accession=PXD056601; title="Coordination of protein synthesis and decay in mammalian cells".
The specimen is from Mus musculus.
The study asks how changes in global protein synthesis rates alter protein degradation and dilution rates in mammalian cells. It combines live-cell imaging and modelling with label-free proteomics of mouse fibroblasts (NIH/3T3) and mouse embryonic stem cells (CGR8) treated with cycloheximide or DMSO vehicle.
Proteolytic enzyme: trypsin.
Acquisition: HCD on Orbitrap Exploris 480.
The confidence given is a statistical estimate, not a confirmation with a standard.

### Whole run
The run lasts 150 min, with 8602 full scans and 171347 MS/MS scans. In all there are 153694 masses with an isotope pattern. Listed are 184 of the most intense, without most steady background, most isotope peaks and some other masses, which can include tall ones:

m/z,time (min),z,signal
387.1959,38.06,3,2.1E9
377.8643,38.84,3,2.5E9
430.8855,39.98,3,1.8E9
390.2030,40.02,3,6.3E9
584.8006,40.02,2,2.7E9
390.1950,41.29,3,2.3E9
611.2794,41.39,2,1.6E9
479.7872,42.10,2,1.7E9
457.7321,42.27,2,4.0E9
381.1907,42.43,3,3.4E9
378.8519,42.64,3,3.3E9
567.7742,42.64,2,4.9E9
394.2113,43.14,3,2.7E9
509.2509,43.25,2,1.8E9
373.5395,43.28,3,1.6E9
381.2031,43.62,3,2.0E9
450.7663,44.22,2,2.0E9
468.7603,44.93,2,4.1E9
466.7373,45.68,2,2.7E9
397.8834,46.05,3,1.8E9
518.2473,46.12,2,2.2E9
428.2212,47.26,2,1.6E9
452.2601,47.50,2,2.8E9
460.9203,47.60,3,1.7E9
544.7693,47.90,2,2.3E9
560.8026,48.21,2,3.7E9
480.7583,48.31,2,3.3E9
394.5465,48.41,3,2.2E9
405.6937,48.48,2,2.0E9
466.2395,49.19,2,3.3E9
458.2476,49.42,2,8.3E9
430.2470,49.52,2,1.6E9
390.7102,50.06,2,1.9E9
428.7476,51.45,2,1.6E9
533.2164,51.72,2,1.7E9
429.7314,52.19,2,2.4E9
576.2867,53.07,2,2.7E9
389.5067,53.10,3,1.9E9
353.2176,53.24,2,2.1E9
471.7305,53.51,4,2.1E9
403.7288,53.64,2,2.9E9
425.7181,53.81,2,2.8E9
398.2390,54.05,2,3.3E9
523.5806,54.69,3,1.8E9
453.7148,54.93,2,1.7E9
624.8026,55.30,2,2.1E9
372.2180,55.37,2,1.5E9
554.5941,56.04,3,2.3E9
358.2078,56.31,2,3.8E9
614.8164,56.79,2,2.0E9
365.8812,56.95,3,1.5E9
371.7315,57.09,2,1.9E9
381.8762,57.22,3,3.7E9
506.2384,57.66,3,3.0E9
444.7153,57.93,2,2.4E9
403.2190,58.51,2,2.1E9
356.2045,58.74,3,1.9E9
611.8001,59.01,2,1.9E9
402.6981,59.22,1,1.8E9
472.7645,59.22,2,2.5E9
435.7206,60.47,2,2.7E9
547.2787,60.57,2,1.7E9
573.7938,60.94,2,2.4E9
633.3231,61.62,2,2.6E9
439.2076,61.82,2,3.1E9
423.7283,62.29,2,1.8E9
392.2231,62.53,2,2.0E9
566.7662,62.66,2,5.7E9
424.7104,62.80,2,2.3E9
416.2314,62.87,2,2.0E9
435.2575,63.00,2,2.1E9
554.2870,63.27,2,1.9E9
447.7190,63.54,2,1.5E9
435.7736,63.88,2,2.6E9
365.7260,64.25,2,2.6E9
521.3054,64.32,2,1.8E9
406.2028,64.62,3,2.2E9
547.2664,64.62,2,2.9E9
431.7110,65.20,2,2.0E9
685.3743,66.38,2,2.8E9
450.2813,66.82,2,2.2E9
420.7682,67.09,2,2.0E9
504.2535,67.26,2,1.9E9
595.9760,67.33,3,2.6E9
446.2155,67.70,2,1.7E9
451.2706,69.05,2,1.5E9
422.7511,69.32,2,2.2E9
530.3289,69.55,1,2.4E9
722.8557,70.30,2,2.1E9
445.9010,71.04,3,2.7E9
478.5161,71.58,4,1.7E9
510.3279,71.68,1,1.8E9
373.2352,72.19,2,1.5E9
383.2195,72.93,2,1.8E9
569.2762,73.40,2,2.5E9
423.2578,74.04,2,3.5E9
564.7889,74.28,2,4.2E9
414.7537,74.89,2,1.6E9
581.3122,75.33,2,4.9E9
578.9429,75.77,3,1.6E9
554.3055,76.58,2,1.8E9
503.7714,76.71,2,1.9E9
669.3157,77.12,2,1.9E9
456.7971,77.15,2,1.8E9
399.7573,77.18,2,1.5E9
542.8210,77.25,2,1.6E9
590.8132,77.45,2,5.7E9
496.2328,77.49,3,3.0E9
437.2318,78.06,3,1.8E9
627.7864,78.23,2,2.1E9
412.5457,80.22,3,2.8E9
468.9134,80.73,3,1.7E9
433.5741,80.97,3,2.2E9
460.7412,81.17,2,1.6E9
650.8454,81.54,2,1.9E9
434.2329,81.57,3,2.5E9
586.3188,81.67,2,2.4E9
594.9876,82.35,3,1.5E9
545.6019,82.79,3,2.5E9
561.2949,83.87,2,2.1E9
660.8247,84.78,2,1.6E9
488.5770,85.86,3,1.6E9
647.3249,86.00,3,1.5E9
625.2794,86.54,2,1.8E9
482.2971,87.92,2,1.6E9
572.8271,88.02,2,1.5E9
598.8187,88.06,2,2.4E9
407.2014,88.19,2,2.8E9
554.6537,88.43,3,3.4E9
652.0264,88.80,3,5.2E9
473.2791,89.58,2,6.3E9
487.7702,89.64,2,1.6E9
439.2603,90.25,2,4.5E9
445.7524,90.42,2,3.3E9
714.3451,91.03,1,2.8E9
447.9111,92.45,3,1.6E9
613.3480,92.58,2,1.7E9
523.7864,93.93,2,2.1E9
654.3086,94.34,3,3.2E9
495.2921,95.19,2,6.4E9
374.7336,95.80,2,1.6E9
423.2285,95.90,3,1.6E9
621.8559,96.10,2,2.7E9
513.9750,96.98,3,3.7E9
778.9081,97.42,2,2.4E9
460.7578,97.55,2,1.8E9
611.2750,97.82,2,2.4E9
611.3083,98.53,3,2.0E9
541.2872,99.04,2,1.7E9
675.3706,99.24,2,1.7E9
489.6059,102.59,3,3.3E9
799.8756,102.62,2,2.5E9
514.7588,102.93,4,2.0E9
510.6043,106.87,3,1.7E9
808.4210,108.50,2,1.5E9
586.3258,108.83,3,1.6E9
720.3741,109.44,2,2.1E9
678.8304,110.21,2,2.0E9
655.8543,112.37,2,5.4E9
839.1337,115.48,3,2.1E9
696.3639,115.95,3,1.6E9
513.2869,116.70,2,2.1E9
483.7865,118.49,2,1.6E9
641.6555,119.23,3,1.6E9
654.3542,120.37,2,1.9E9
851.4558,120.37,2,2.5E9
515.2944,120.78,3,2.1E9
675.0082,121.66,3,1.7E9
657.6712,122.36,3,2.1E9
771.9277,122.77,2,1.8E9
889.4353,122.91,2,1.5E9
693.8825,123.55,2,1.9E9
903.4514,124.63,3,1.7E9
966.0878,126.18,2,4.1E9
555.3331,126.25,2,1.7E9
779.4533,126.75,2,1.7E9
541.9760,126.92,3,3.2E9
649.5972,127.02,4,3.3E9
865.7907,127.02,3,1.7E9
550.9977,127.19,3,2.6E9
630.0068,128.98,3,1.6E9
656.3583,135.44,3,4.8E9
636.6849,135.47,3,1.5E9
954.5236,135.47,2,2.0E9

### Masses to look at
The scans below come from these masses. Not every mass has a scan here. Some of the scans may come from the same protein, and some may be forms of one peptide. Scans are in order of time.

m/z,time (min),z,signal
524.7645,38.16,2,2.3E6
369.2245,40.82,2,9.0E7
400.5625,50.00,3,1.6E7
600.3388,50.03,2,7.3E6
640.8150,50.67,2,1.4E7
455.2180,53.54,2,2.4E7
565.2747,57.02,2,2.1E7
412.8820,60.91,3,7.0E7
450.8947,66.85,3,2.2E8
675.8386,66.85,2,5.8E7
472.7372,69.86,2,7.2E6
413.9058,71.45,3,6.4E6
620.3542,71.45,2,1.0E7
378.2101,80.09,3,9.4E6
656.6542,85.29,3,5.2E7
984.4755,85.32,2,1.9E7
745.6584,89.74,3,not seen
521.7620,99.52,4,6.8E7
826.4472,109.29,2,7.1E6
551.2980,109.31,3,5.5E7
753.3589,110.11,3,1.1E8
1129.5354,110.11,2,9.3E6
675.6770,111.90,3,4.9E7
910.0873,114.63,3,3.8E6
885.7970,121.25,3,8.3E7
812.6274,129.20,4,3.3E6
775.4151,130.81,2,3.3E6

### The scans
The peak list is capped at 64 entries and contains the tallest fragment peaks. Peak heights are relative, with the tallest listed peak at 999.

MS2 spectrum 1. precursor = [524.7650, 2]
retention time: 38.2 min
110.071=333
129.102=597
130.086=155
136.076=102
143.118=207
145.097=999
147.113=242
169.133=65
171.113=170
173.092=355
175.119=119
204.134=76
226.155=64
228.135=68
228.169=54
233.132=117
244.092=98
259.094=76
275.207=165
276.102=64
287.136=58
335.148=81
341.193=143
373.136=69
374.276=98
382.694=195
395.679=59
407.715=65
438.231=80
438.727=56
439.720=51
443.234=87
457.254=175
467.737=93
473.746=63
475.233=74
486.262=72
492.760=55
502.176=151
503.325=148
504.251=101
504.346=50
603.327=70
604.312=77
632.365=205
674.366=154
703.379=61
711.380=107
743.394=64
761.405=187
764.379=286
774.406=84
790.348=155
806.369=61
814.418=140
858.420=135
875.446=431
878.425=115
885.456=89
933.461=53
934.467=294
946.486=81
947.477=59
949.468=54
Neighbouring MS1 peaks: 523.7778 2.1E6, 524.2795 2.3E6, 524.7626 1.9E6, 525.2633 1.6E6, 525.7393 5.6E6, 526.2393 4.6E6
Rank 1: VAGM(ox)AVYHGK (confidence 99%)
Labelled peaks: Imm-H at 110.071 | y1-H2O at 129.102 | y1-NH3 at 130.086 | Imm-Y at 136.076 | a2 at 143.118 | y1 at 147.113 | b2 at 171.113 | y2 at 204.134 | b3 at 228.135 | int. AGM(ox) at 276.102 | y3 at 341.193 | y8-CH4SO(2+) at 407.715 | y8(2+) at 439.720 | y9-CH4SO(2+) at 443.234 | y9(2+) at 475.233 | y4 at 504.251 | y5 at 603.327 | y6 at 674.366 | y8-CH4SO at 814.418 | y8 at 878.425 | y9-CH4SO at 885.456 | y9 at 949.468

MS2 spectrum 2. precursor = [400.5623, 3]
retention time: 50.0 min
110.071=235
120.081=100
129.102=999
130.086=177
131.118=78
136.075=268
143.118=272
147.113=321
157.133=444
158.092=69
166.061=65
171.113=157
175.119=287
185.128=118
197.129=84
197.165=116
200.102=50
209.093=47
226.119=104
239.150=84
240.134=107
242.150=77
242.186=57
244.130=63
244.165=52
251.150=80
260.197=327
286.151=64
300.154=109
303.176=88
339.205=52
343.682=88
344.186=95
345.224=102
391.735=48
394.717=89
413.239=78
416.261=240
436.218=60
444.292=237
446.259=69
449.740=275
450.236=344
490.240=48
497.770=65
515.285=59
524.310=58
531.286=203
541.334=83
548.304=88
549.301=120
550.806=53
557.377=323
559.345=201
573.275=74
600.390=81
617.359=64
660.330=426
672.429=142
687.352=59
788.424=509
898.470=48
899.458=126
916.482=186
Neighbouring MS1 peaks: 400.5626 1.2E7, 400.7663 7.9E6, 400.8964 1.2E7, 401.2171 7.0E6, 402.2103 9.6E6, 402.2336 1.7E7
Rank 1: VAIQKEDLQR (confidence 99%)
Labelled peaks: a2 at 143.118 | y1-NH3 at 158.092 | b2 at 171.113 | y1 at 175.119 | y2-NH3 at 286.151 | y2 at 303.176 | y6(2+) at 394.717 | y3 at 416.261 | y7-H2O(2+) at 449.740 | y7-NH3(2+) at 450.236 | y8(2+) at 515.285 | y4 at 531.286 | y9(2+) at 550.806 | y5 at 660.330 | y6 at 788.424 | y7-H2O at 898.470 | y7-NH3 at 899.458 | y7 at 916.482

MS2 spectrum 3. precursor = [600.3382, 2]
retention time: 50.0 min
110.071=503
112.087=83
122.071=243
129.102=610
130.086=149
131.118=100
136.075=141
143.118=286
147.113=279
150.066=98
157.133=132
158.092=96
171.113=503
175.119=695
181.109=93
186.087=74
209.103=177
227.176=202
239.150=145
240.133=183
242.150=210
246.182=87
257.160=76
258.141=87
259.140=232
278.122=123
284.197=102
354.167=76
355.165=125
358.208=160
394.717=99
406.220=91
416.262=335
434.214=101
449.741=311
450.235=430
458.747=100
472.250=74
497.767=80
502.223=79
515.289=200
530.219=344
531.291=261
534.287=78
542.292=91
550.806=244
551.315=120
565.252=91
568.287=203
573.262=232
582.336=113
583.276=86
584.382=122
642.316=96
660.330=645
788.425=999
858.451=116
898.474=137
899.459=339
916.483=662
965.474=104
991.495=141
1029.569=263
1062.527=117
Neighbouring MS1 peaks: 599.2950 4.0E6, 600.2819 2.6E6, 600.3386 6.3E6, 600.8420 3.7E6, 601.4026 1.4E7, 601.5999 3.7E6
The same neutral mass as scan 2, at another charge and at about the same time. Recurring here: that scan's y3, y4, y5, y6, y6(2+), y7, y8(2+) and y9(2+).
Rank 1: VAIQKEDLQR (confidence 99%)
Labelled peaks: Imm-R-NH3 at 112.087 | a2 at 143.118 | y1-NH3 at 158.092 | b2 at 171.113 | y1 at 175.119 | int. IQ at 242.150 | int. QK at 257.160 | b3 at 284.197 | y6(2+) at 394.717 | y3 at 416.262 | y7-H2O(2+) at 449.741 | y7-NH3(2+) at 450.235 | y7(2+) at 458.747 | y8(2+) at 515.289 | y4 at 531.291 | y9-NH3(2+) at 542.292 | y9(2+) at 550.806 | y5-H2O at 642.316 | y5 at 660.330 | y6 at 788.425 | y7-H2O at 898.474 | y7-NH3 at 899.459 | y7 at 916.483 | y8 at 1029.569

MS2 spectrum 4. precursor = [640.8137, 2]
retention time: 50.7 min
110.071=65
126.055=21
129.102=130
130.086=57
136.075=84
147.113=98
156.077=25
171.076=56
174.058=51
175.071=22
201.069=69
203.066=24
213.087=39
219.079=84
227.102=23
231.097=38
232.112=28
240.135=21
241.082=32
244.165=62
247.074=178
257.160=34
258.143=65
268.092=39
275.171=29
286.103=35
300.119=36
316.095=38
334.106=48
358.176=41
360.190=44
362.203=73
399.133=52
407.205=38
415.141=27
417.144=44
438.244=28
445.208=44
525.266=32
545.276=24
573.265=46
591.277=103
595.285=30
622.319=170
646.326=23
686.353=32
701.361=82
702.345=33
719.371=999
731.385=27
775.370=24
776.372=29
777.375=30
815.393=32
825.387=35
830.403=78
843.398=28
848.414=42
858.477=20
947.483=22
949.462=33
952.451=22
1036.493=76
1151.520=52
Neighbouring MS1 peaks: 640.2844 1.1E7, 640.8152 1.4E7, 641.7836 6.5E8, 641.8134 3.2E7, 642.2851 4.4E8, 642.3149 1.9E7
Rank 1: LTNHEFTYQK (confidence 90%)
Labelled peaks: Imm-H at 110.071 | y1-H2O at 129.102 | y1-NH3 at 130.086 | Imm-Y at 136.075 | y1 at 147.113 | y2-H2O at 257.160 | y2-NH3 at 258.143 | y2 at 275.171 | b5 at 595.285 | y5 at 686.353 | y6 at 815.393 | b7-H2O at 825.387 | b7 at 843.398 | y7 at 952.451
Likely co-fragmented peptide: MDSTEPPYSQK, 2+, precursor 641.78. Ions: b2 at 247.074 | b3 at 334.106 | y3 at 362.203 | y4 at 525.266 | y5 at 622.319 | y6 at 719.371 | y7 at 848.414 | y8 at 949.462 | y9 at 1036.493 | y10 at 1151.520

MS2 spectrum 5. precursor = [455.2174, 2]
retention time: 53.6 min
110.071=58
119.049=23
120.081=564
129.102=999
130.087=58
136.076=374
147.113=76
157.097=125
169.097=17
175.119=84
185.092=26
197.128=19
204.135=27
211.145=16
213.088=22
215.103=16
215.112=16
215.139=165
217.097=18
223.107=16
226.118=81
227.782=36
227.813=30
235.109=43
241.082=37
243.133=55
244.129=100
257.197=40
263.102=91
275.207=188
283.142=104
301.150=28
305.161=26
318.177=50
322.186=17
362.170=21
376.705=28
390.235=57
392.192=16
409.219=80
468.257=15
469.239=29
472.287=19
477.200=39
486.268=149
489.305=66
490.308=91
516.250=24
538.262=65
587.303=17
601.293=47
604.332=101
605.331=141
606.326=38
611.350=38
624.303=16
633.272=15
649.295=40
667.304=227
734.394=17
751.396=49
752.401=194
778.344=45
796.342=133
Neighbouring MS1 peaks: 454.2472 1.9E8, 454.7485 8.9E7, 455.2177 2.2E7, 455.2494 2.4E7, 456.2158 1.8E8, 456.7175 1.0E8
Rank 1: LEEESFR (confidence 99%)
Labelled peaks: Imm-F at 120.081 | y1 at 175.119 | a2 at 215.139 | b2 at 243.133 | y2-NH3 at 305.161 | y2 at 322.186 | y3-NH3 at 392.192 | y3 at 409.219 | y4 at 538.262 | y5-H2O at 649.295 | y5 at 667.304 | y6 at 796.342
Likely co-fragmented peptide: GVFDVDKK, 2+, precursor 454.25. Ions: y1 at 147.113 | b2 at 157.097 | y2 at 275.207 | y3 at 390.235 | y4 at 489.305 | y5 at 604.332 | y6 at 751.396

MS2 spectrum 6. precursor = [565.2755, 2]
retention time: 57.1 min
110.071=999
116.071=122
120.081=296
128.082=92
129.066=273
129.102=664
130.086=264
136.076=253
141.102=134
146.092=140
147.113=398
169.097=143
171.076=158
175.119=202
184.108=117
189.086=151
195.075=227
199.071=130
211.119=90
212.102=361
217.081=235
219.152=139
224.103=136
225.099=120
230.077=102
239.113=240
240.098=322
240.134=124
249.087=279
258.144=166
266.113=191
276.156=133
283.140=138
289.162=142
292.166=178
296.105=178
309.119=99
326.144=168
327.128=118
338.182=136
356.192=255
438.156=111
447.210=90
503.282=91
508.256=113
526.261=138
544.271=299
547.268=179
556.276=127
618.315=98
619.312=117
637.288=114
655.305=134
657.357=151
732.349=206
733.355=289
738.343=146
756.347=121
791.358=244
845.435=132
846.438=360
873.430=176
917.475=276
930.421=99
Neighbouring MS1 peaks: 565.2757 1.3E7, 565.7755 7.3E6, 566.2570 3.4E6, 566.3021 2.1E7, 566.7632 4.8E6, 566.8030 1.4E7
Rank 1: QQSEISTHSI (confidence 90%)
Labelled peaks: Imm-H at 110.071 | b2-H2O at 239.113 | b2-NH3 at 240.098 | b3-H2O at 326.144 | b3-NH3 at 327.128 | y3-H2O at 338.182 | y3 at 356.192 | b8-H2O(2+) at 447.210 | y5-H2O at 526.261 | y5 at 544.271 | precursor-H2O(2+) at 556.276 | b6-H2O at 655.305 | y6 at 657.357 | b7-H2O at 756.347 | y8 at 873.430

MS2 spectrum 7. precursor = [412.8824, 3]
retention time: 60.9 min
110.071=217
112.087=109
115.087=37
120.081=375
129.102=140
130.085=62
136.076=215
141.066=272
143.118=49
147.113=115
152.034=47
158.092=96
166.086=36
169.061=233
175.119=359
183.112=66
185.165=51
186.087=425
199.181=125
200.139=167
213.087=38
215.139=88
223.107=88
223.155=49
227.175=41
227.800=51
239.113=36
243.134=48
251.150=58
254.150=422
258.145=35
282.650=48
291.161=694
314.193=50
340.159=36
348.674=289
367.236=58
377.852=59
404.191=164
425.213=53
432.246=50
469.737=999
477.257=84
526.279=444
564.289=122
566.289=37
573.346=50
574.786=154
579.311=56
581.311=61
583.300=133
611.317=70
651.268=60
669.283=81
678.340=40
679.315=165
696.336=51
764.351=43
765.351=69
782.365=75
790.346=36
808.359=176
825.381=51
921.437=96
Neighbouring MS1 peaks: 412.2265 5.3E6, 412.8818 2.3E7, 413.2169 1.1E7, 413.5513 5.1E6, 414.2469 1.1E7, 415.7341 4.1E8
Rank 1: ANILEDSYRR (confidence 99%)
Labelled peaks: Imm-R-NH3 at 112.087 | Imm-Y at 136.076 | a2 at 158.092 | b2-NH3 at 169.061 | y1 at 175.119 | b2 at 186.087 | int. IL-CO at 199.181 | int. LE-CO at 215.139 | int. IL at 227.175 | int. LE at 243.134 | y4-NH3(2+) at 282.650 | y4(2+) at 291.161 | y2-NH3 at 314.193 | y5-NH3(2+) at 340.159 | y5(2+) at 348.674 | y6-H2O(2+) at 404.191 | y7(2+) at 469.737 | y3-NH3 at 477.257 | y8(2+) at 526.279 | y4-NH3 at 564.289 | y9-NH3(2+) at 574.786 | y4 at 581.311 | y9(2+) at 583.300 | y5-NH3 at 679.315 | y5 at 696.336 | y6-NH3 at 808.359 | y6 at 825.381 | y7-NH3 at 921.437

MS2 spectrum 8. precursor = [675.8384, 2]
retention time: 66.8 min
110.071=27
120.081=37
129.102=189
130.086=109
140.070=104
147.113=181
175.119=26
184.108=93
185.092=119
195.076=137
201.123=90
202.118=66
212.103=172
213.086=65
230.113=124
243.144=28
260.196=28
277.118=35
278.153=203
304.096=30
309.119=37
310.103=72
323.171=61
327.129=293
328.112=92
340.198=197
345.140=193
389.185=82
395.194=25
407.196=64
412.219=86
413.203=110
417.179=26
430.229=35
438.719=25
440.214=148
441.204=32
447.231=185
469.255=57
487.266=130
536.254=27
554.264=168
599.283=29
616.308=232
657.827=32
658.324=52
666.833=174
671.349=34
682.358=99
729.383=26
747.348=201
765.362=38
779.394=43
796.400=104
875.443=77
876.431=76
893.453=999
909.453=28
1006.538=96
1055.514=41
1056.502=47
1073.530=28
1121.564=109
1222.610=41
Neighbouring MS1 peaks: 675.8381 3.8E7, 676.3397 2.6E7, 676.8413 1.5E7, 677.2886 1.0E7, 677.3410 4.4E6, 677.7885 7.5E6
Rank 1: QTDIPNKFEMK (confidence 99%)
Labelled peaks: Imm-F at 120.081 | y1-H2O at 129.102 | y1-NH3 at 130.086 | y1 at 147.113 | a2 at 202.118 | b2-H2O at 212.103 | b2-NH3 at 213.086 | b2 at 230.113 | int. NK at 243.144 | int. FE at 277.118 | y2 at 278.153 | b3-H2O at 327.129 | b3-NH3 at 328.112 | int. PNK at 340.198 | b3 at 345.140 | y3-H2O at 389.185 | y3 at 407.196 | y7-NH3(2+) at 438.719 | b4-H2O at 440.214 | y7(2+) at 447.231 | int. PNKF at 487.266 | y4-H2O at 536.254 | y4 at 554.264 | int. PNKFE at 616.308 | precursor-H2O(2+) at 666.833 | y5 at 682.358 | int. PNKFEM at 747.348 | y6 at 796.400 | y7-H2O at 875.443 | y7-NH3 at 876.431 | y7 at 893.453 | y8 at 1006.538 | b9-H2O at 1055.514 | b9-NH3 at 1056.502 | b9 at 1073.530 | y9 at 1121.564 | y10 at 1222.610

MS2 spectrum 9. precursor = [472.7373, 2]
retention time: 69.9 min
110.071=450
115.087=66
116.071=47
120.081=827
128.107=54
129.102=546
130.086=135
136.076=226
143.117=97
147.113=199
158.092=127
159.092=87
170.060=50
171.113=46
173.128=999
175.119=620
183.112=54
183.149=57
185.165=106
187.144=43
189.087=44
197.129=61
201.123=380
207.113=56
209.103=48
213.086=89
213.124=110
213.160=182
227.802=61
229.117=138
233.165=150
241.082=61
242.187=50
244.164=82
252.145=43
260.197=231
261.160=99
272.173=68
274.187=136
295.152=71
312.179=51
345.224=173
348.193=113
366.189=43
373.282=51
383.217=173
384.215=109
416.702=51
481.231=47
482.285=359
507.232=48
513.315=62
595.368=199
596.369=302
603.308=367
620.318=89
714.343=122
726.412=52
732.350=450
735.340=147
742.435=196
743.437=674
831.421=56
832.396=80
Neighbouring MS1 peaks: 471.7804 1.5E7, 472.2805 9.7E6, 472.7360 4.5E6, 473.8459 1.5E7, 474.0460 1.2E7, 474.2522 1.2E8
Rank 1: (ac)-AVEEEGLR (confidence 99%)
Labelled peaks: y1-NH3 at 158.092 | y1 at 175.119 | b2 at 213.124 | y3 at 345.224 | y5 at 603.308 | y6-H2O at 714.343 | y6 at 732.350 | y7 at 831.421
Likely co-fragmented peptide: SIFLVAHR, 2+, precursor 471.78. Ions: b2 at 201.123 | y2 at 312.179 | b3 at 348.193 | y3 at 383.217 | y4 at 482.285 | y5 at 595.368 | y6 at 742.435

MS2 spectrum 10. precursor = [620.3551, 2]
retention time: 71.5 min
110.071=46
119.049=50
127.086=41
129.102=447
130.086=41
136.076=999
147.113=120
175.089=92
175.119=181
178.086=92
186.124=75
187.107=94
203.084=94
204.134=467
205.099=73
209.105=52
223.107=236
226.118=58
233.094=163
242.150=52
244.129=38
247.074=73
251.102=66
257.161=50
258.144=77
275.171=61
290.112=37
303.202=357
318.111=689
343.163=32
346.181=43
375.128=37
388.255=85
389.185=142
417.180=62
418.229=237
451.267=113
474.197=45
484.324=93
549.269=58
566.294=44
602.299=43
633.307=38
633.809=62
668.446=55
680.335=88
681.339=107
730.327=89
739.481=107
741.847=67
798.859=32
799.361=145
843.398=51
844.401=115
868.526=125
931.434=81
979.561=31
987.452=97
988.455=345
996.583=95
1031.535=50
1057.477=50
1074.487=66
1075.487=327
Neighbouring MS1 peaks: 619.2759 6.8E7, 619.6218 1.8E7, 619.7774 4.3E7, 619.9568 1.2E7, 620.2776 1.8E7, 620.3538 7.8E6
Rank 1: DKQEAAIPLVR (confidence 85%); else KDQEAAIPLVR (confidence 5%)
Labelled peaks, assuming the first: y1 at 175.119 | b2-H2O at 226.118 | b2 at 244.129 | y2-NH3 at 257.161 | y4 at 484.324 | y6 at 668.446 | y7 at 739.481 | y8 at 868.526 | y9-NH3 at 979.561 | y9 at 996.583
Likely co-fragmented peptide: YSGSYNDYLR, 2+, precursor 619.27. Ions: b2 at 251.102 | y3 at 451.267 | y4 at 566.294 | y5 at 680.335 | y6 at 843.398 | y8 at 987.452 | y9 at 1074.487

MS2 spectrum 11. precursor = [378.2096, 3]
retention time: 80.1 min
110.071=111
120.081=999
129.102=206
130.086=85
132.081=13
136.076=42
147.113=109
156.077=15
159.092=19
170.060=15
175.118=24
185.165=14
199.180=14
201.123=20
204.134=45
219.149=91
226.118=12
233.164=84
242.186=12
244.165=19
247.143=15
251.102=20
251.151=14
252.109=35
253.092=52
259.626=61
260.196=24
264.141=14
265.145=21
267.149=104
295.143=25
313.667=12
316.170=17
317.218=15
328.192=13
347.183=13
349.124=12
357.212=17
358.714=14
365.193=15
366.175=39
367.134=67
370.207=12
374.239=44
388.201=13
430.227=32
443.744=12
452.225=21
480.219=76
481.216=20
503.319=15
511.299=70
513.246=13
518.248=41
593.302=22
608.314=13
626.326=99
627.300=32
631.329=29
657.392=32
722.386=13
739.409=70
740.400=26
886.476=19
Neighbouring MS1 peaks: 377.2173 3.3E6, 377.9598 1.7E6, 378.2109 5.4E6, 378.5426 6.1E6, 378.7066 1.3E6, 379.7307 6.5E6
Rank 1: VFFIN(deam)HNIK (confidence 99%)
Labelled peaks: Imm-H at 110.071 | Imm-F at 120.081 | y1-H2O at 129.102 | y1-NH3 at 130.086 | y1 at 147.113 | a2 at 219.149 | y2-H2O at 242.186 | b2 at 247.143 | int. HN at 252.109 | int. N(deam)H at 253.092 | y2 at 260.196 | int. FF-CO at 267.149 | int. FF at 295.143 | y5(2+) at 313.667 | y3-NH3 at 357.212 | int. HNI at 365.193 | int. IN(deam)H at 366.175 | int. N(deam)HN at 367.134 | y6(2+) at 370.207 | y3 at 374.239 | y7(2+) at 443.744 | int. IN(deam)HN at 480.219 | y4 at 511.299 | int. FIN(deam)H at 513.246 | y5 at 626.326 | y6-NH3 at 722.386 | y6 at 739.409 | y7 at 886.476

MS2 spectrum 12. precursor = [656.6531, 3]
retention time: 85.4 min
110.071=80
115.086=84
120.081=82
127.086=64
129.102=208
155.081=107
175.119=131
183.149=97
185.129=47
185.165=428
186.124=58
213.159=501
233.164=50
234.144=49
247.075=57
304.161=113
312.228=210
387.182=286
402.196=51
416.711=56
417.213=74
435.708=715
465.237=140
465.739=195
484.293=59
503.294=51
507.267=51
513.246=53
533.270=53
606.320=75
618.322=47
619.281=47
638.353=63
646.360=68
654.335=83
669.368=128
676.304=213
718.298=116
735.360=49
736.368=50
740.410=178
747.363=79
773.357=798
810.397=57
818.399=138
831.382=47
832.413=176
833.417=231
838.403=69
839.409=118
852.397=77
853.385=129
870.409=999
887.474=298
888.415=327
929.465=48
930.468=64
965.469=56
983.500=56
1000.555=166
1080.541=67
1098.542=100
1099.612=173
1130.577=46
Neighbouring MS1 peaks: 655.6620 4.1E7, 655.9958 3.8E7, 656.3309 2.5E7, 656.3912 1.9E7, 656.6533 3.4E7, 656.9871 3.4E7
Rank 1: GKTDSNDLGPLPPGWEER (confidence 99%)
Labelled peaks: int. GP-CO at 127.086 | int. GP at 155.081 | y1 at 175.119 | b2 at 186.124 | y2 at 304.161 | y6(2+) at 387.182 | b4 at 402.196 | y7(2+) at 435.708 | y4 at 619.281 | y5 at 676.304 | b7 at 718.298 | y6 at 773.357 | b8 at 831.382 | y7-H2O at 852.397 | y7-NH3 at 853.385 | y7 at 870.409 | y8 at 983.500 | y9 at 1080.541 | b11 at 1098.542
Likely co-fragmented peptide: LFDHPEVPTPPESASVSR, 3+, precursor 655.66. Ions: b4 at 513.246 | y6 at 606.320 | y7 at 735.360 | y8 at 832.413 | b7 at 838.403 | y9 at 929.465

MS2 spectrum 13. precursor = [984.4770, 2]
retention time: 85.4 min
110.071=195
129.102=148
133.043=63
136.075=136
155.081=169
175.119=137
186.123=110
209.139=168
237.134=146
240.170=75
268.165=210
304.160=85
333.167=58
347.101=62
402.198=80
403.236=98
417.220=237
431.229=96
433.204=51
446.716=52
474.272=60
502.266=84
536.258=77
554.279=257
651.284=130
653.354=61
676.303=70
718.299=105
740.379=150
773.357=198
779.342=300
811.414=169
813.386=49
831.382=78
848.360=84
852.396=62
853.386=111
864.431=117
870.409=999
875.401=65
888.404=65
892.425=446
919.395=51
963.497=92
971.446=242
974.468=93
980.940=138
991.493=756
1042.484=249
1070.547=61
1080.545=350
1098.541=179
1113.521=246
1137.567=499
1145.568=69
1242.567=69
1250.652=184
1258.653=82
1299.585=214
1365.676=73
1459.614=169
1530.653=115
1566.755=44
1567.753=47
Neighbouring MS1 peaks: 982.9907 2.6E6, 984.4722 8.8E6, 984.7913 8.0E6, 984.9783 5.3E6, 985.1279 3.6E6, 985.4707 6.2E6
The same neutral mass as scan 12, in a different charge state and at about the same time. The peaks in common include scan 12's b8, b11, y1, y2, y5, y6, y7 and y9.
Rank 1: GKTDSNDLGPLPPGWEER (confidence 99%)
Labelled peaks: y1 at 175.119 | b2 at 186.123 | int. LGP at 268.165 | y2 at 304.160 | b4 at 402.198 | y3 at 433.204 | y5 at 676.303 | b7 at 718.299 | y6 at 773.357 | b8 at 831.382 | y7-H2O at 852.396 | y7-NH3 at 853.386 | y7 at 870.409 | b9 at 888.404 | a11 at 1070.547 | y9 at 1080.545 | b11 at 1098.541 | y10 at 1137.567 | y11 at 1250.652 | y12 at 1365.676 | y14 at 1566.755 | y14 iso1 at 1567.753
Likely co-fragmented peptide: HVNGQDQIVPGLYAC(cam)GEAAC(cam)ASVHGANR, 3+, precursor 984.46. Ions: b2 at 237.134 | y4 at 417.220 | b5 at 536.258 | y5 at 554.279 | b6 at 651.284 | y7 at 740.379 | b7 at 779.342 | y8 at 811.414 | b8 at 892.425 | y9 at 971.446 | b9 at 991.493 | y10 at 1042.484 | y11 at 1113.521 | b11 at 1145.568 | y12 at 1242.567 | b12 at 1258.653 | y13 at 1299.585 | y14 at 1459.614 | y15 at 1530.653

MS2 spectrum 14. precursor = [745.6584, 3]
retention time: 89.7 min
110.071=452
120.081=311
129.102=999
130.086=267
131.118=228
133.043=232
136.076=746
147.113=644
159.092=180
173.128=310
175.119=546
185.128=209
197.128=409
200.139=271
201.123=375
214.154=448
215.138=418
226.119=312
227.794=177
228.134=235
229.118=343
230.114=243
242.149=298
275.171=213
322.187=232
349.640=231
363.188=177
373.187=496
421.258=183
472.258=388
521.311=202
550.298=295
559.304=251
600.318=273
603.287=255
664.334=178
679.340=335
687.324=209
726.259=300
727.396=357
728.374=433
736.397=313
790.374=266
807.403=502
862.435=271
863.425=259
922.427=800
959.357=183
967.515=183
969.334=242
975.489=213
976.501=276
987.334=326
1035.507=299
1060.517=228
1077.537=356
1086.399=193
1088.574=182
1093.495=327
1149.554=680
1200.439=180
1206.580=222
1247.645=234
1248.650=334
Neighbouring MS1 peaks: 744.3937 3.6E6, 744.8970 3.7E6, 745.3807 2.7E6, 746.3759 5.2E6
Rank 1: MRDC(cam)YC(cam)TVNLDQEEVFR (confidence 99%)
Labelled peaks: Imm-F at 120.081 | Imm-C(cam) at 133.043 | Imm-Y at 136.076 | y1 at 175.119 | y2 at 322.187 | y3 at 421.258 | y4 at 550.298 | y5 at 679.340 | b5 at 726.259 | y6-NH3 at 790.374 | y6 at 807.403 | y7 at 922.427 | a7 at 959.357 | b7-H2O at 969.334 | b7 at 987.334 | y8 at 1035.507 | b8 at 1086.399 | y9 at 1149.554 | b9 at 1200.439

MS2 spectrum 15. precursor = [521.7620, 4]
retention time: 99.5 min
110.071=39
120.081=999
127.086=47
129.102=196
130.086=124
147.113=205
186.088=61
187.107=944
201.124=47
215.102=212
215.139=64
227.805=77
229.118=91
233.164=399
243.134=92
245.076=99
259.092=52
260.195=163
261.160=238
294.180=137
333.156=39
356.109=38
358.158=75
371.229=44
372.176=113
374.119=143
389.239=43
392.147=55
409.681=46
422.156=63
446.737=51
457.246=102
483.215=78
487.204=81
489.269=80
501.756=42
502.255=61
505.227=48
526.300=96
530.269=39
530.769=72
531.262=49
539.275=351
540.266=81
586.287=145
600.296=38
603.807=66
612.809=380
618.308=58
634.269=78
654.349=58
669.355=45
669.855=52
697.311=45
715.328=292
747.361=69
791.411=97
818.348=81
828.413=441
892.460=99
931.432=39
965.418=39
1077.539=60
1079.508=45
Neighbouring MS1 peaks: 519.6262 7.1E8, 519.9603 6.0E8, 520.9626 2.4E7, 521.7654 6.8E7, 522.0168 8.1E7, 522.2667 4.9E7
Rank 1: FIIDEELFGQTHQHELK (confidence 90%)
Labelled peaks: Imm-H at 110.071 | Imm-F at 120.081 | y1-H2O at 129.102 | y1-NH3 at 130.086 | y1 at 147.113 | int. GQ at 186.088 | int. ID-CO at 201.124 | int. EL-CO at 215.139 | int. ID at 229.118 | a2 at 233.164 | int. EL at 243.134 | int. DE at 245.076 | int. EE at 259.092 | y2 at 260.195 | b2 at 261.160 | int. FGQ at 333.156 | int. DEE-H2O at 356.109 | int. IDE at 358.158 | y3-H2O at 371.229 | int. EEL at 372.176 | int. DEE at 374.119 | y3 at 389.239 | y7(2+) at 446.737 | int. IDEE at 487.204 | b4 at 489.269 | y8-H2O(2+) at 501.756 | y8-NH3(2+) at 502.255 | y4 at 526.300 | y9-H2O(2+) at 530.269 | y9-NH3(2+) at 530.769 | y9(2+) at 539.275 | b5-H2O at 600.296 | y10-H2O(2+) at 603.807 | y10(2+) at 612.809 | b5 at 618.308 | y5 at 654.349 | y11(2+) at 669.355 | y11(2+) iso1 at 669.855 | b6 at 747.361 | y6 at 791.411 | y7 at 892.460 | y9 at 1077.539

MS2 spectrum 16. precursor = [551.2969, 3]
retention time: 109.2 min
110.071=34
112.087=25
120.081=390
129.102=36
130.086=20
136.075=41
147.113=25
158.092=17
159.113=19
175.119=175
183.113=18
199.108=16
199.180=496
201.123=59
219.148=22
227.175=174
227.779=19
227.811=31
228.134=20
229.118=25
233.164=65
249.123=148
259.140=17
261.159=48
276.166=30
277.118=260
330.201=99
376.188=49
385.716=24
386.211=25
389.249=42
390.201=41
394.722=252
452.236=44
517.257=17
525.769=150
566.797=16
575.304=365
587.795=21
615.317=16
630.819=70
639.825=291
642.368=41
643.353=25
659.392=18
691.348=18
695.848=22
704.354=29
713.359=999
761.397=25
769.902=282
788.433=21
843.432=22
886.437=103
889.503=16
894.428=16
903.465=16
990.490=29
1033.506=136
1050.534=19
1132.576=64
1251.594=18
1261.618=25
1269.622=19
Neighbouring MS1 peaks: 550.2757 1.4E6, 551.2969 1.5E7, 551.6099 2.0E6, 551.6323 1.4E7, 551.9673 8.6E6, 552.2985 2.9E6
Rank 1: ILFEVFDENRLTR (confidence 50%); else LLFEVFDENRLTR (confidence 50%)
Labelled peaks, assuming the first: Imm-R-NH3 at 112.087 | Imm-F at 120.081 | y1-NH3 at 158.092 | y1 at 175.119 | a2 at 199.180 | int. EV-CO at 201.123 | b2 at 227.175 | int. EV at 229.118 | int. LF-CO at 233.164 | int. FE-CO at 249.123 | y2-NH3 at 259.140 | int. LF at 261.159 | y2 at 276.166 | int. FE at 277.118 | y5(2+) at 330.201 | int. FEV at 376.188 | y6-H2O(2+) at 385.716 | y6-NH3(2+) at 386.211 | y3 at 389.249 | int. LFE at 390.201 | y6(2+) at 394.722 | y7(2+) at 452.236 | y8-NH3(2+) at 517.257 | y8(2+) at 525.769 | y9(2+) at 575.304 | y10-H2O(2+) at 630.819 | y10(2+) at 639.825 | y5-NH3 at 642.368 | y5 at 659.392 | y11-H2O(2+) at 704.354 | y11(2+) at 713.359 | y12(2+) at 769.902 | y6 at 788.433 | y7-NH3 at 886.437 | y7 at 903.465 | y8-NH3 at 1033.506 | y8 at 1050.534 | y9-NH3 at 1132.576 | y10-NH3 at 1261.618

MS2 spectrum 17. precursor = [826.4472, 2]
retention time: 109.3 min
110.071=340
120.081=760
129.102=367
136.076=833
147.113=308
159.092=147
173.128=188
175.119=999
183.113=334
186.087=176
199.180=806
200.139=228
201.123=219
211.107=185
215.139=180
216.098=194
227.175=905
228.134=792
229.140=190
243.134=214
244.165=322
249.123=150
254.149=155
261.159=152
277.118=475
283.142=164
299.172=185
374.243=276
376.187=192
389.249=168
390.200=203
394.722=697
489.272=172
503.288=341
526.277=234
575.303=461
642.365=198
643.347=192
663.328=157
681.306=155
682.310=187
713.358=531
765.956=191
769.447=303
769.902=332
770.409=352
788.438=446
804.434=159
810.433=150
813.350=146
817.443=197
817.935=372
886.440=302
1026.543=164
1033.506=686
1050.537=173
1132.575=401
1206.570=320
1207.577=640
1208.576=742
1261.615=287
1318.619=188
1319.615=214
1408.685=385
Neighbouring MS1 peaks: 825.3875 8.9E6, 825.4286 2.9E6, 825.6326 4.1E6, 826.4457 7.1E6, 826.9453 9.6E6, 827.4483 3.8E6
Rank 1: ILFEVFDENRLTR (confidence 50%); else LLFEVFDENRLTR (confidence 50%)
Labelled peaks, assuming the first: Imm-F at 120.081 | y1 at 175.119 | a2 at 199.180 | int. LT at 215.139 | b2 at 227.175 | int. FE-CO at 249.123 | int. LF at 261.159 | int. FE at 277.118 | b3 at 374.243 | int. FEV at 376.187 | y3 at 389.249 | int. LFE at 390.200 | y6(2+) at 394.722 | int. LFEV at 489.272 | b4 at 503.288 | y9(2+) at 575.303 | y5-NH3 at 642.365 | y11(2+) at 713.358 | y12(2+) at 769.902 | y12(2+) iso1 at 770.409 | y6 at 788.438 | precursor-H2O(2+) at 817.443 | precursor-NH3(2+) at 817.935 | y7-NH3 at 886.440 | y8-NH3 at 1033.506 | y8 at 1050.537 | y9-NH3 at 1132.575 | y10-NH3 at 1261.615 | y11-NH3 at 1408.685

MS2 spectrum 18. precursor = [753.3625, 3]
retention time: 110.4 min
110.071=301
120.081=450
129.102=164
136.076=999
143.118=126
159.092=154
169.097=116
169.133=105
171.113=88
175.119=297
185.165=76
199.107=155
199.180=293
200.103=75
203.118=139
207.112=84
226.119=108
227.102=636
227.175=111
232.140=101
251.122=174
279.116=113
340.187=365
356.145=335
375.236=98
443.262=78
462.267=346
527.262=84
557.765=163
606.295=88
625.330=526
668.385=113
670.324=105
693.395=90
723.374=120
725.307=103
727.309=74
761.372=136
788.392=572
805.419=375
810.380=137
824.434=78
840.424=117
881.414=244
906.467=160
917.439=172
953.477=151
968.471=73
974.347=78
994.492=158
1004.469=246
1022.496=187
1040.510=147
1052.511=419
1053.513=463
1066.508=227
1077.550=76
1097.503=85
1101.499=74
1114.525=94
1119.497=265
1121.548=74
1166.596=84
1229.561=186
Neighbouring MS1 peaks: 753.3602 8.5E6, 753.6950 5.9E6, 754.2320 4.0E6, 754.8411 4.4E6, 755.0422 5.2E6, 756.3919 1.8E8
Rank 1: LITLHDMESVDSEYYSSLR (confidence 99%)
Labelled peaks: Imm-H at 110.071 | Imm-Y at 136.076 | y1 at 175.119 | a2 at 199.180 | b2 at 227.175 | y3 at 375.236 | y4 at 462.267 | y5 at 625.330 | b6 at 693.395 | y6 at 788.392 | b7 at 824.434 | y7 at 917.439 | b8 at 953.477 | y8 at 1004.469 | b9-H2O at 1022.496 | b9 at 1040.510 | y9 at 1119.497

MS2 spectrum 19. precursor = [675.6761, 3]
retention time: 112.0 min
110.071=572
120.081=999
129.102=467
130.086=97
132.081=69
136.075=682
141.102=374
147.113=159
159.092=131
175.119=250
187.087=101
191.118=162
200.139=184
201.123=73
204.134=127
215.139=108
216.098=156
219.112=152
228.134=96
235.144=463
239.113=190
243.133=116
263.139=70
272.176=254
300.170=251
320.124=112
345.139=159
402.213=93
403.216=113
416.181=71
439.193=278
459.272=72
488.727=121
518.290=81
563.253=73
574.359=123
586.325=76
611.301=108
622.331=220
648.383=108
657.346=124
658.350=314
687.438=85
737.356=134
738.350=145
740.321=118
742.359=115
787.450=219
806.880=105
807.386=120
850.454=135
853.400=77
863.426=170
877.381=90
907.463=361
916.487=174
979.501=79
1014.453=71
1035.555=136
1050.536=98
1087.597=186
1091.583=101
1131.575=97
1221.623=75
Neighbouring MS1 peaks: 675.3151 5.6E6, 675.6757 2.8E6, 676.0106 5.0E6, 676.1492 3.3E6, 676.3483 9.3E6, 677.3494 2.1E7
Rank 1: LWIEFDGEKGLDYGGVAR (confidence 99%)
Labelled peaks: Imm-F at 120.081 | Imm-Y at 136.075 | Imm-W at 159.092 | y1 at 175.119 | int. GVA at 228.134 | a2 at 272.176 | b2 at 300.170 | int. FDG at 320.124 | y5 at 459.272 | y10(2+) at 518.290 | y6 at 622.331 | y7 at 737.356 | y14(2+) at 742.359 | y15(2+) at 806.880 | y15(2+) iso1 at 807.386 | y8 at 850.454 | y16(2+) at 863.426 | y9 at 907.463 | y10 at 1035.555 | y12 at 1221.623

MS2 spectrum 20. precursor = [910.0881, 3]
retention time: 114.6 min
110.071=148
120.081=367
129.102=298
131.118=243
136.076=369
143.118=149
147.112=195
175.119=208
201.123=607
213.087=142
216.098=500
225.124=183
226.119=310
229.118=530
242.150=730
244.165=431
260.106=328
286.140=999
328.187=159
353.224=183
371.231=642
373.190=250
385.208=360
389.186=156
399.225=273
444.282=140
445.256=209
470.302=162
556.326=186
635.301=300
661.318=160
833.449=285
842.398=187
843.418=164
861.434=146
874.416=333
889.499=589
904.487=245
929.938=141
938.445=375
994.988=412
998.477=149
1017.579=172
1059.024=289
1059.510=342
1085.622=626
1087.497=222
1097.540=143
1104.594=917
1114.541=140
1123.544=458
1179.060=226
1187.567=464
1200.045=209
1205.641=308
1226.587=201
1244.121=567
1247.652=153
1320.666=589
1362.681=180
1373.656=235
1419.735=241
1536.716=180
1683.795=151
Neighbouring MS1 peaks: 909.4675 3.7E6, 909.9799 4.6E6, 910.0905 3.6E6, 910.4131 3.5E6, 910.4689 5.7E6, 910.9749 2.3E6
Rank 1: TNNPQFDEVFYFEVTRPC(cam)SYSK (confidence 90%)
Labelled peaks: Imm-F at 120.081 | y1-H2O at 129.102 | Imm-Y at 136.076 | y1 at 147.112 | b2 at 216.098 | y13(2+) at 842.398 | y8 at 998.477 | y17(2+) at 1087.497 | y9 at 1097.540 | y19(2+) at 1200.045 | y10 at 1226.587 | y11 at 1373.656 | y12 at 1536.716 | y13 at 1683.795
Likely co-fragmented peptide: LDGLVDTPTGYIESLPK, 2+, precursor 909.48. Ions: b2 at 229.118 | y2 at 244.165 | b3 at 286.140 | b4 at 399.225 | y4 at 444.282 | y10 at 1104.594 | y11 at 1205.641 | y12 at 1320.666 | y13 at 1419.735

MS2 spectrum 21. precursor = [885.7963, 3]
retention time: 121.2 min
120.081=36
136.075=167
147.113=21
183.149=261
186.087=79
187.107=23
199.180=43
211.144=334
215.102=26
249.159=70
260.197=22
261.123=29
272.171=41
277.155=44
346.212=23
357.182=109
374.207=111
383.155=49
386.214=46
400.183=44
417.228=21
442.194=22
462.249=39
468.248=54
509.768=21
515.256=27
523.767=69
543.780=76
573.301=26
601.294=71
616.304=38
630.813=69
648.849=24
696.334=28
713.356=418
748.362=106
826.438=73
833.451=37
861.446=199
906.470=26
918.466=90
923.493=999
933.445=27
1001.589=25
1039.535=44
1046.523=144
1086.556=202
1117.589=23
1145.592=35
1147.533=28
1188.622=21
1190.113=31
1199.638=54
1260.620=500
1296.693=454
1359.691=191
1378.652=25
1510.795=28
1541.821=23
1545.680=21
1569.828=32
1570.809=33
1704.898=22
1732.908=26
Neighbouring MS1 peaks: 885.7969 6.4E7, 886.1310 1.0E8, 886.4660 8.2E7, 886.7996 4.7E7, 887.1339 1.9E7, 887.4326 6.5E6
Rank 1: LTRDDFLGQVDVPLYPLPTENPR (confidence 99%)
Labelled peaks: Imm-F at 120.081 | Imm-Y at 136.075 | int. PL-CO at 183.149 | int. GQ at 186.087 | int. VD-CO at 187.107 | int. PL at 211.144 | int. VD at 215.102 | int. LY-CO at 249.159 | int. YP at 261.123 | y2 at 272.171 | int. LY at 277.155 | y6(2+) at 357.182 | int. PLY at 374.207 | y3 at 386.214 | int. GQVD at 400.183 | int. PTEN at 442.194 | y8(2+) at 462.249 | y4 at 515.256 | b9(2+) at 523.767 | y9(2+) at 543.780 | b10(2+) at 573.301 | b5 at 601.294 | y5 at 616.304 | b11(2+) at 630.813 | y11(2+) at 648.849 | y6-NH3 at 696.334 | y6 at 713.356 | b6 at 748.362 | y7 at 826.438 | a7 at 833.451 | b7 at 861.446 | y8-NH3 at 906.470 | b8 at 918.466 | y8 at 923.493 | b9 at 1046.523 | y9 at 1086.556 | b10 at 1145.592 | y10 at 1199.638 | b11 at 1260.620 | y11 at 1296.693 | b12 at 1359.691 | y13 at 1510.795 | a14 at 1541.821 | b14 at 1569.828

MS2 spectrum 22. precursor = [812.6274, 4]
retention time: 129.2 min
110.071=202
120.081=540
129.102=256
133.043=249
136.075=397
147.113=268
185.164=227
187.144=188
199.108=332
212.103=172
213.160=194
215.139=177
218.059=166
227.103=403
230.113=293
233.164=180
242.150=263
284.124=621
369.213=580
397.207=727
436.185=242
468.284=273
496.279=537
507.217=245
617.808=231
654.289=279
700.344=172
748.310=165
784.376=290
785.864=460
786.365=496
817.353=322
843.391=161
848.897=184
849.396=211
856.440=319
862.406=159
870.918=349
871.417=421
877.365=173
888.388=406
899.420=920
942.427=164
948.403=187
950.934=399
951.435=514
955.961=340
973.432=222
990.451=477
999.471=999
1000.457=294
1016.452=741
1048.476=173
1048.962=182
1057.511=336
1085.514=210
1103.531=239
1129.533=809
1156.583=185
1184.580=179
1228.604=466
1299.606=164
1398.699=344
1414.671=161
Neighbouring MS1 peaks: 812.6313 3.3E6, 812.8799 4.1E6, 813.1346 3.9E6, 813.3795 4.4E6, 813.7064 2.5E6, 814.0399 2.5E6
Rank 1: IFDENELELLMC(cam)GLGDVDVNDWREHTK (confidence 99%)
Labelled peaks: Imm-H at 110.071 | Imm-F at 120.081 | y1-H2O at 129.102 | Imm-C(cam) at 133.043 | y1 at 147.113 | a2 at 233.164 | b6 at 748.310 | y13(2+) at 785.864 | y13(2+) iso1 at 786.365 | b7-H2O at 843.391 | y6 at 856.440 | y15-NH3(2+) at 862.406 | y15(2+) at 870.918 | y15(2+) iso1 at 871.417 | y16-NH3(2+) at 942.427 | y16(2+) at 950.934 | y16(2+) iso1 at 951.435 | b8 at 990.451 | y17(2+) at 1016.452 | y8 at 1085.514 | b9 at 1103.531 | y19(2+) at 1129.533 | y9 at 1184.580 | y10 at 1299.606

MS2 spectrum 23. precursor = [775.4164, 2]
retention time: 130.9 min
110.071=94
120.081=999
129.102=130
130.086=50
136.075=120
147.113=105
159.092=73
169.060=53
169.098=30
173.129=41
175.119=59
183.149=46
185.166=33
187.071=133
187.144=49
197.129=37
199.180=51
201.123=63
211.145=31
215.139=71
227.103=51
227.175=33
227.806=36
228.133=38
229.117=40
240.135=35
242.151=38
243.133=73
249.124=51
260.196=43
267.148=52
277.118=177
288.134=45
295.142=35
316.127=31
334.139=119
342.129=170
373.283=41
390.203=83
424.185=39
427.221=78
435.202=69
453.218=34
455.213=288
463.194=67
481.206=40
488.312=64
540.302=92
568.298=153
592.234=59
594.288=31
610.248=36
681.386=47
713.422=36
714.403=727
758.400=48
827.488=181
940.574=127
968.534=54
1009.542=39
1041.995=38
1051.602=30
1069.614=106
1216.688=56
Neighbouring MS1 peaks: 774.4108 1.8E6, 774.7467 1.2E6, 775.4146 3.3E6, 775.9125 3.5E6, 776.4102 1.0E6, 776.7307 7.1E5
Rank 1: EGFFELIPQ(deam)DLIK (confidence 90%)
Labelled peaks: Imm-F at 120.081 | y1-H2O at 129.102 | y1-NH3 at 130.086 | y1 at 147.113 | b2-H2O at 169.060 | int. IP-CO at 183.149 | b2 at 187.071 | int. LI-CO at 199.180 | int. DL-CO at 201.123 | int. IP at 211.145 | int. EL-CO at 215.139 | int. PQ(deam) at 227.103 | int. LI at 227.175 | int. DL at 229.117 | int. EL at 243.133 | int. FE-CO at 249.124 | y2 at 260.196 | int. FF-CO at 267.148 | int. FE at 277.118 | int. FF at 295.142 | b3-H2O at 316.127 | b3 at 334.139 | int. PQ(deam)D at 342.129 | y3 at 373.283 | int. FEL at 390.203 | int. FFE at 424.185 | int. IPQ(deam)D at 455.213 | b4-H2O at 463.194 | b4 at 481.206 | y4 at 488.312 | int. PQ(deam)DLI at 568.298 | b5-H2O at 592.234 | b5 at 610.248 | y6 at 714.403 | y7 at 827.488 | y8 at 940.574 | y9-H2O at 1051.602 | y9 at 1069.614 | y10 at 1216.688

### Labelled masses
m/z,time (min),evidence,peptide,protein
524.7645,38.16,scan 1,VAGM(ox)AVYHGK,Nedd4
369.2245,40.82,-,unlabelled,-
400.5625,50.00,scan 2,VAIQKEDLQR,Rasa3
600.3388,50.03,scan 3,VAIQKEDLQR,Rasa3
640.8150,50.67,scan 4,LTNHEFTYQK,Rasa3
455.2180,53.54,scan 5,LEEESFR,Rasa3
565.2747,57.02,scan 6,QQSEISTHSI,Rasa3
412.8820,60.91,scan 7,ANILEDSYRR,Nedd4
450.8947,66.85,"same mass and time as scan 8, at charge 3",QTDIPNKFEMK,Nedd4
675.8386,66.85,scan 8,QTDIPNKFEMK,Nedd4
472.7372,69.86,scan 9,(ac)-AVEEEGLR,Rasa3
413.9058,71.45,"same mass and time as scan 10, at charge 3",DKQEAAIPLVR,Rasa3
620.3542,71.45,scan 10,DKQEAAIPLVR,Rasa3
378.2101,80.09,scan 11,VFFIN(deam)HNIK,Nedd4
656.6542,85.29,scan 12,GKTDSNDLGPLPPGWEER,Nedd4
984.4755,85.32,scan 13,GKTDSNDLGPLPPGWEER,Nedd4
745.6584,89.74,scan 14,MRDC(cam)YC(cam)TVNLDQEEVFR,Rasa3
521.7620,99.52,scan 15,FIIDEELFGQTHQHELK,Nedd4
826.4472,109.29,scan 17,ILFEVFDENRLTR (I or L uncertain),Nedd4 (or a close relative)
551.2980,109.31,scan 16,ILFEVFDENRLTR (I or L uncertain),Nedd4 (or a close relative)
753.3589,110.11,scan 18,LITLHDMESVDSEYYSSLR,Nedd4
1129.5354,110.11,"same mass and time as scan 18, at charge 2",LITLHDMESVDSEYYSSLR,Nedd4
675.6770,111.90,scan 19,LWIEFDGEKGLDYGGVAR,Nedd4
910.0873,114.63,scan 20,TNNPQFDEVFYFEVTRPC(cam)SYSK,Rasa3
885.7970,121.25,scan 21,LTRDDFLGQVDVPLYPLPTENPR,Nedd4
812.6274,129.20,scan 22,IFDENELELLMC(cam)GLGDVDVNDWREHTK,Nedd4
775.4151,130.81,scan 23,EGFFELIPQ(deam)DLIK,Nedd4

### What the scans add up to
- Scans 1, 7, 8, 11, 12, 13, 15, 16, 17, 18, 19, 21, 22 and 23: 12 peptides of E3 ubiquitin-protein ligase NEDD4 (Nedd4, P46935). These scans cover residues 146-178, 452-469, 476-484, 523-533, 537-546, 560-577, 628-637, 655-673, 687-703 and 741-780 of its 887 residues. 1 of the peptides could also come from a close relative.
- Scans 2, 3, 4, 5, 6, 9, 10, 14 and 20: 8 peptides of Ras GTPase-activating protein 3 (Rasa3, Q60790). These scans cover residues 2-9, 33-49, 95-104, 189-210, 330-340, 605-614, 635-641 and 825-834 of its 834 residues.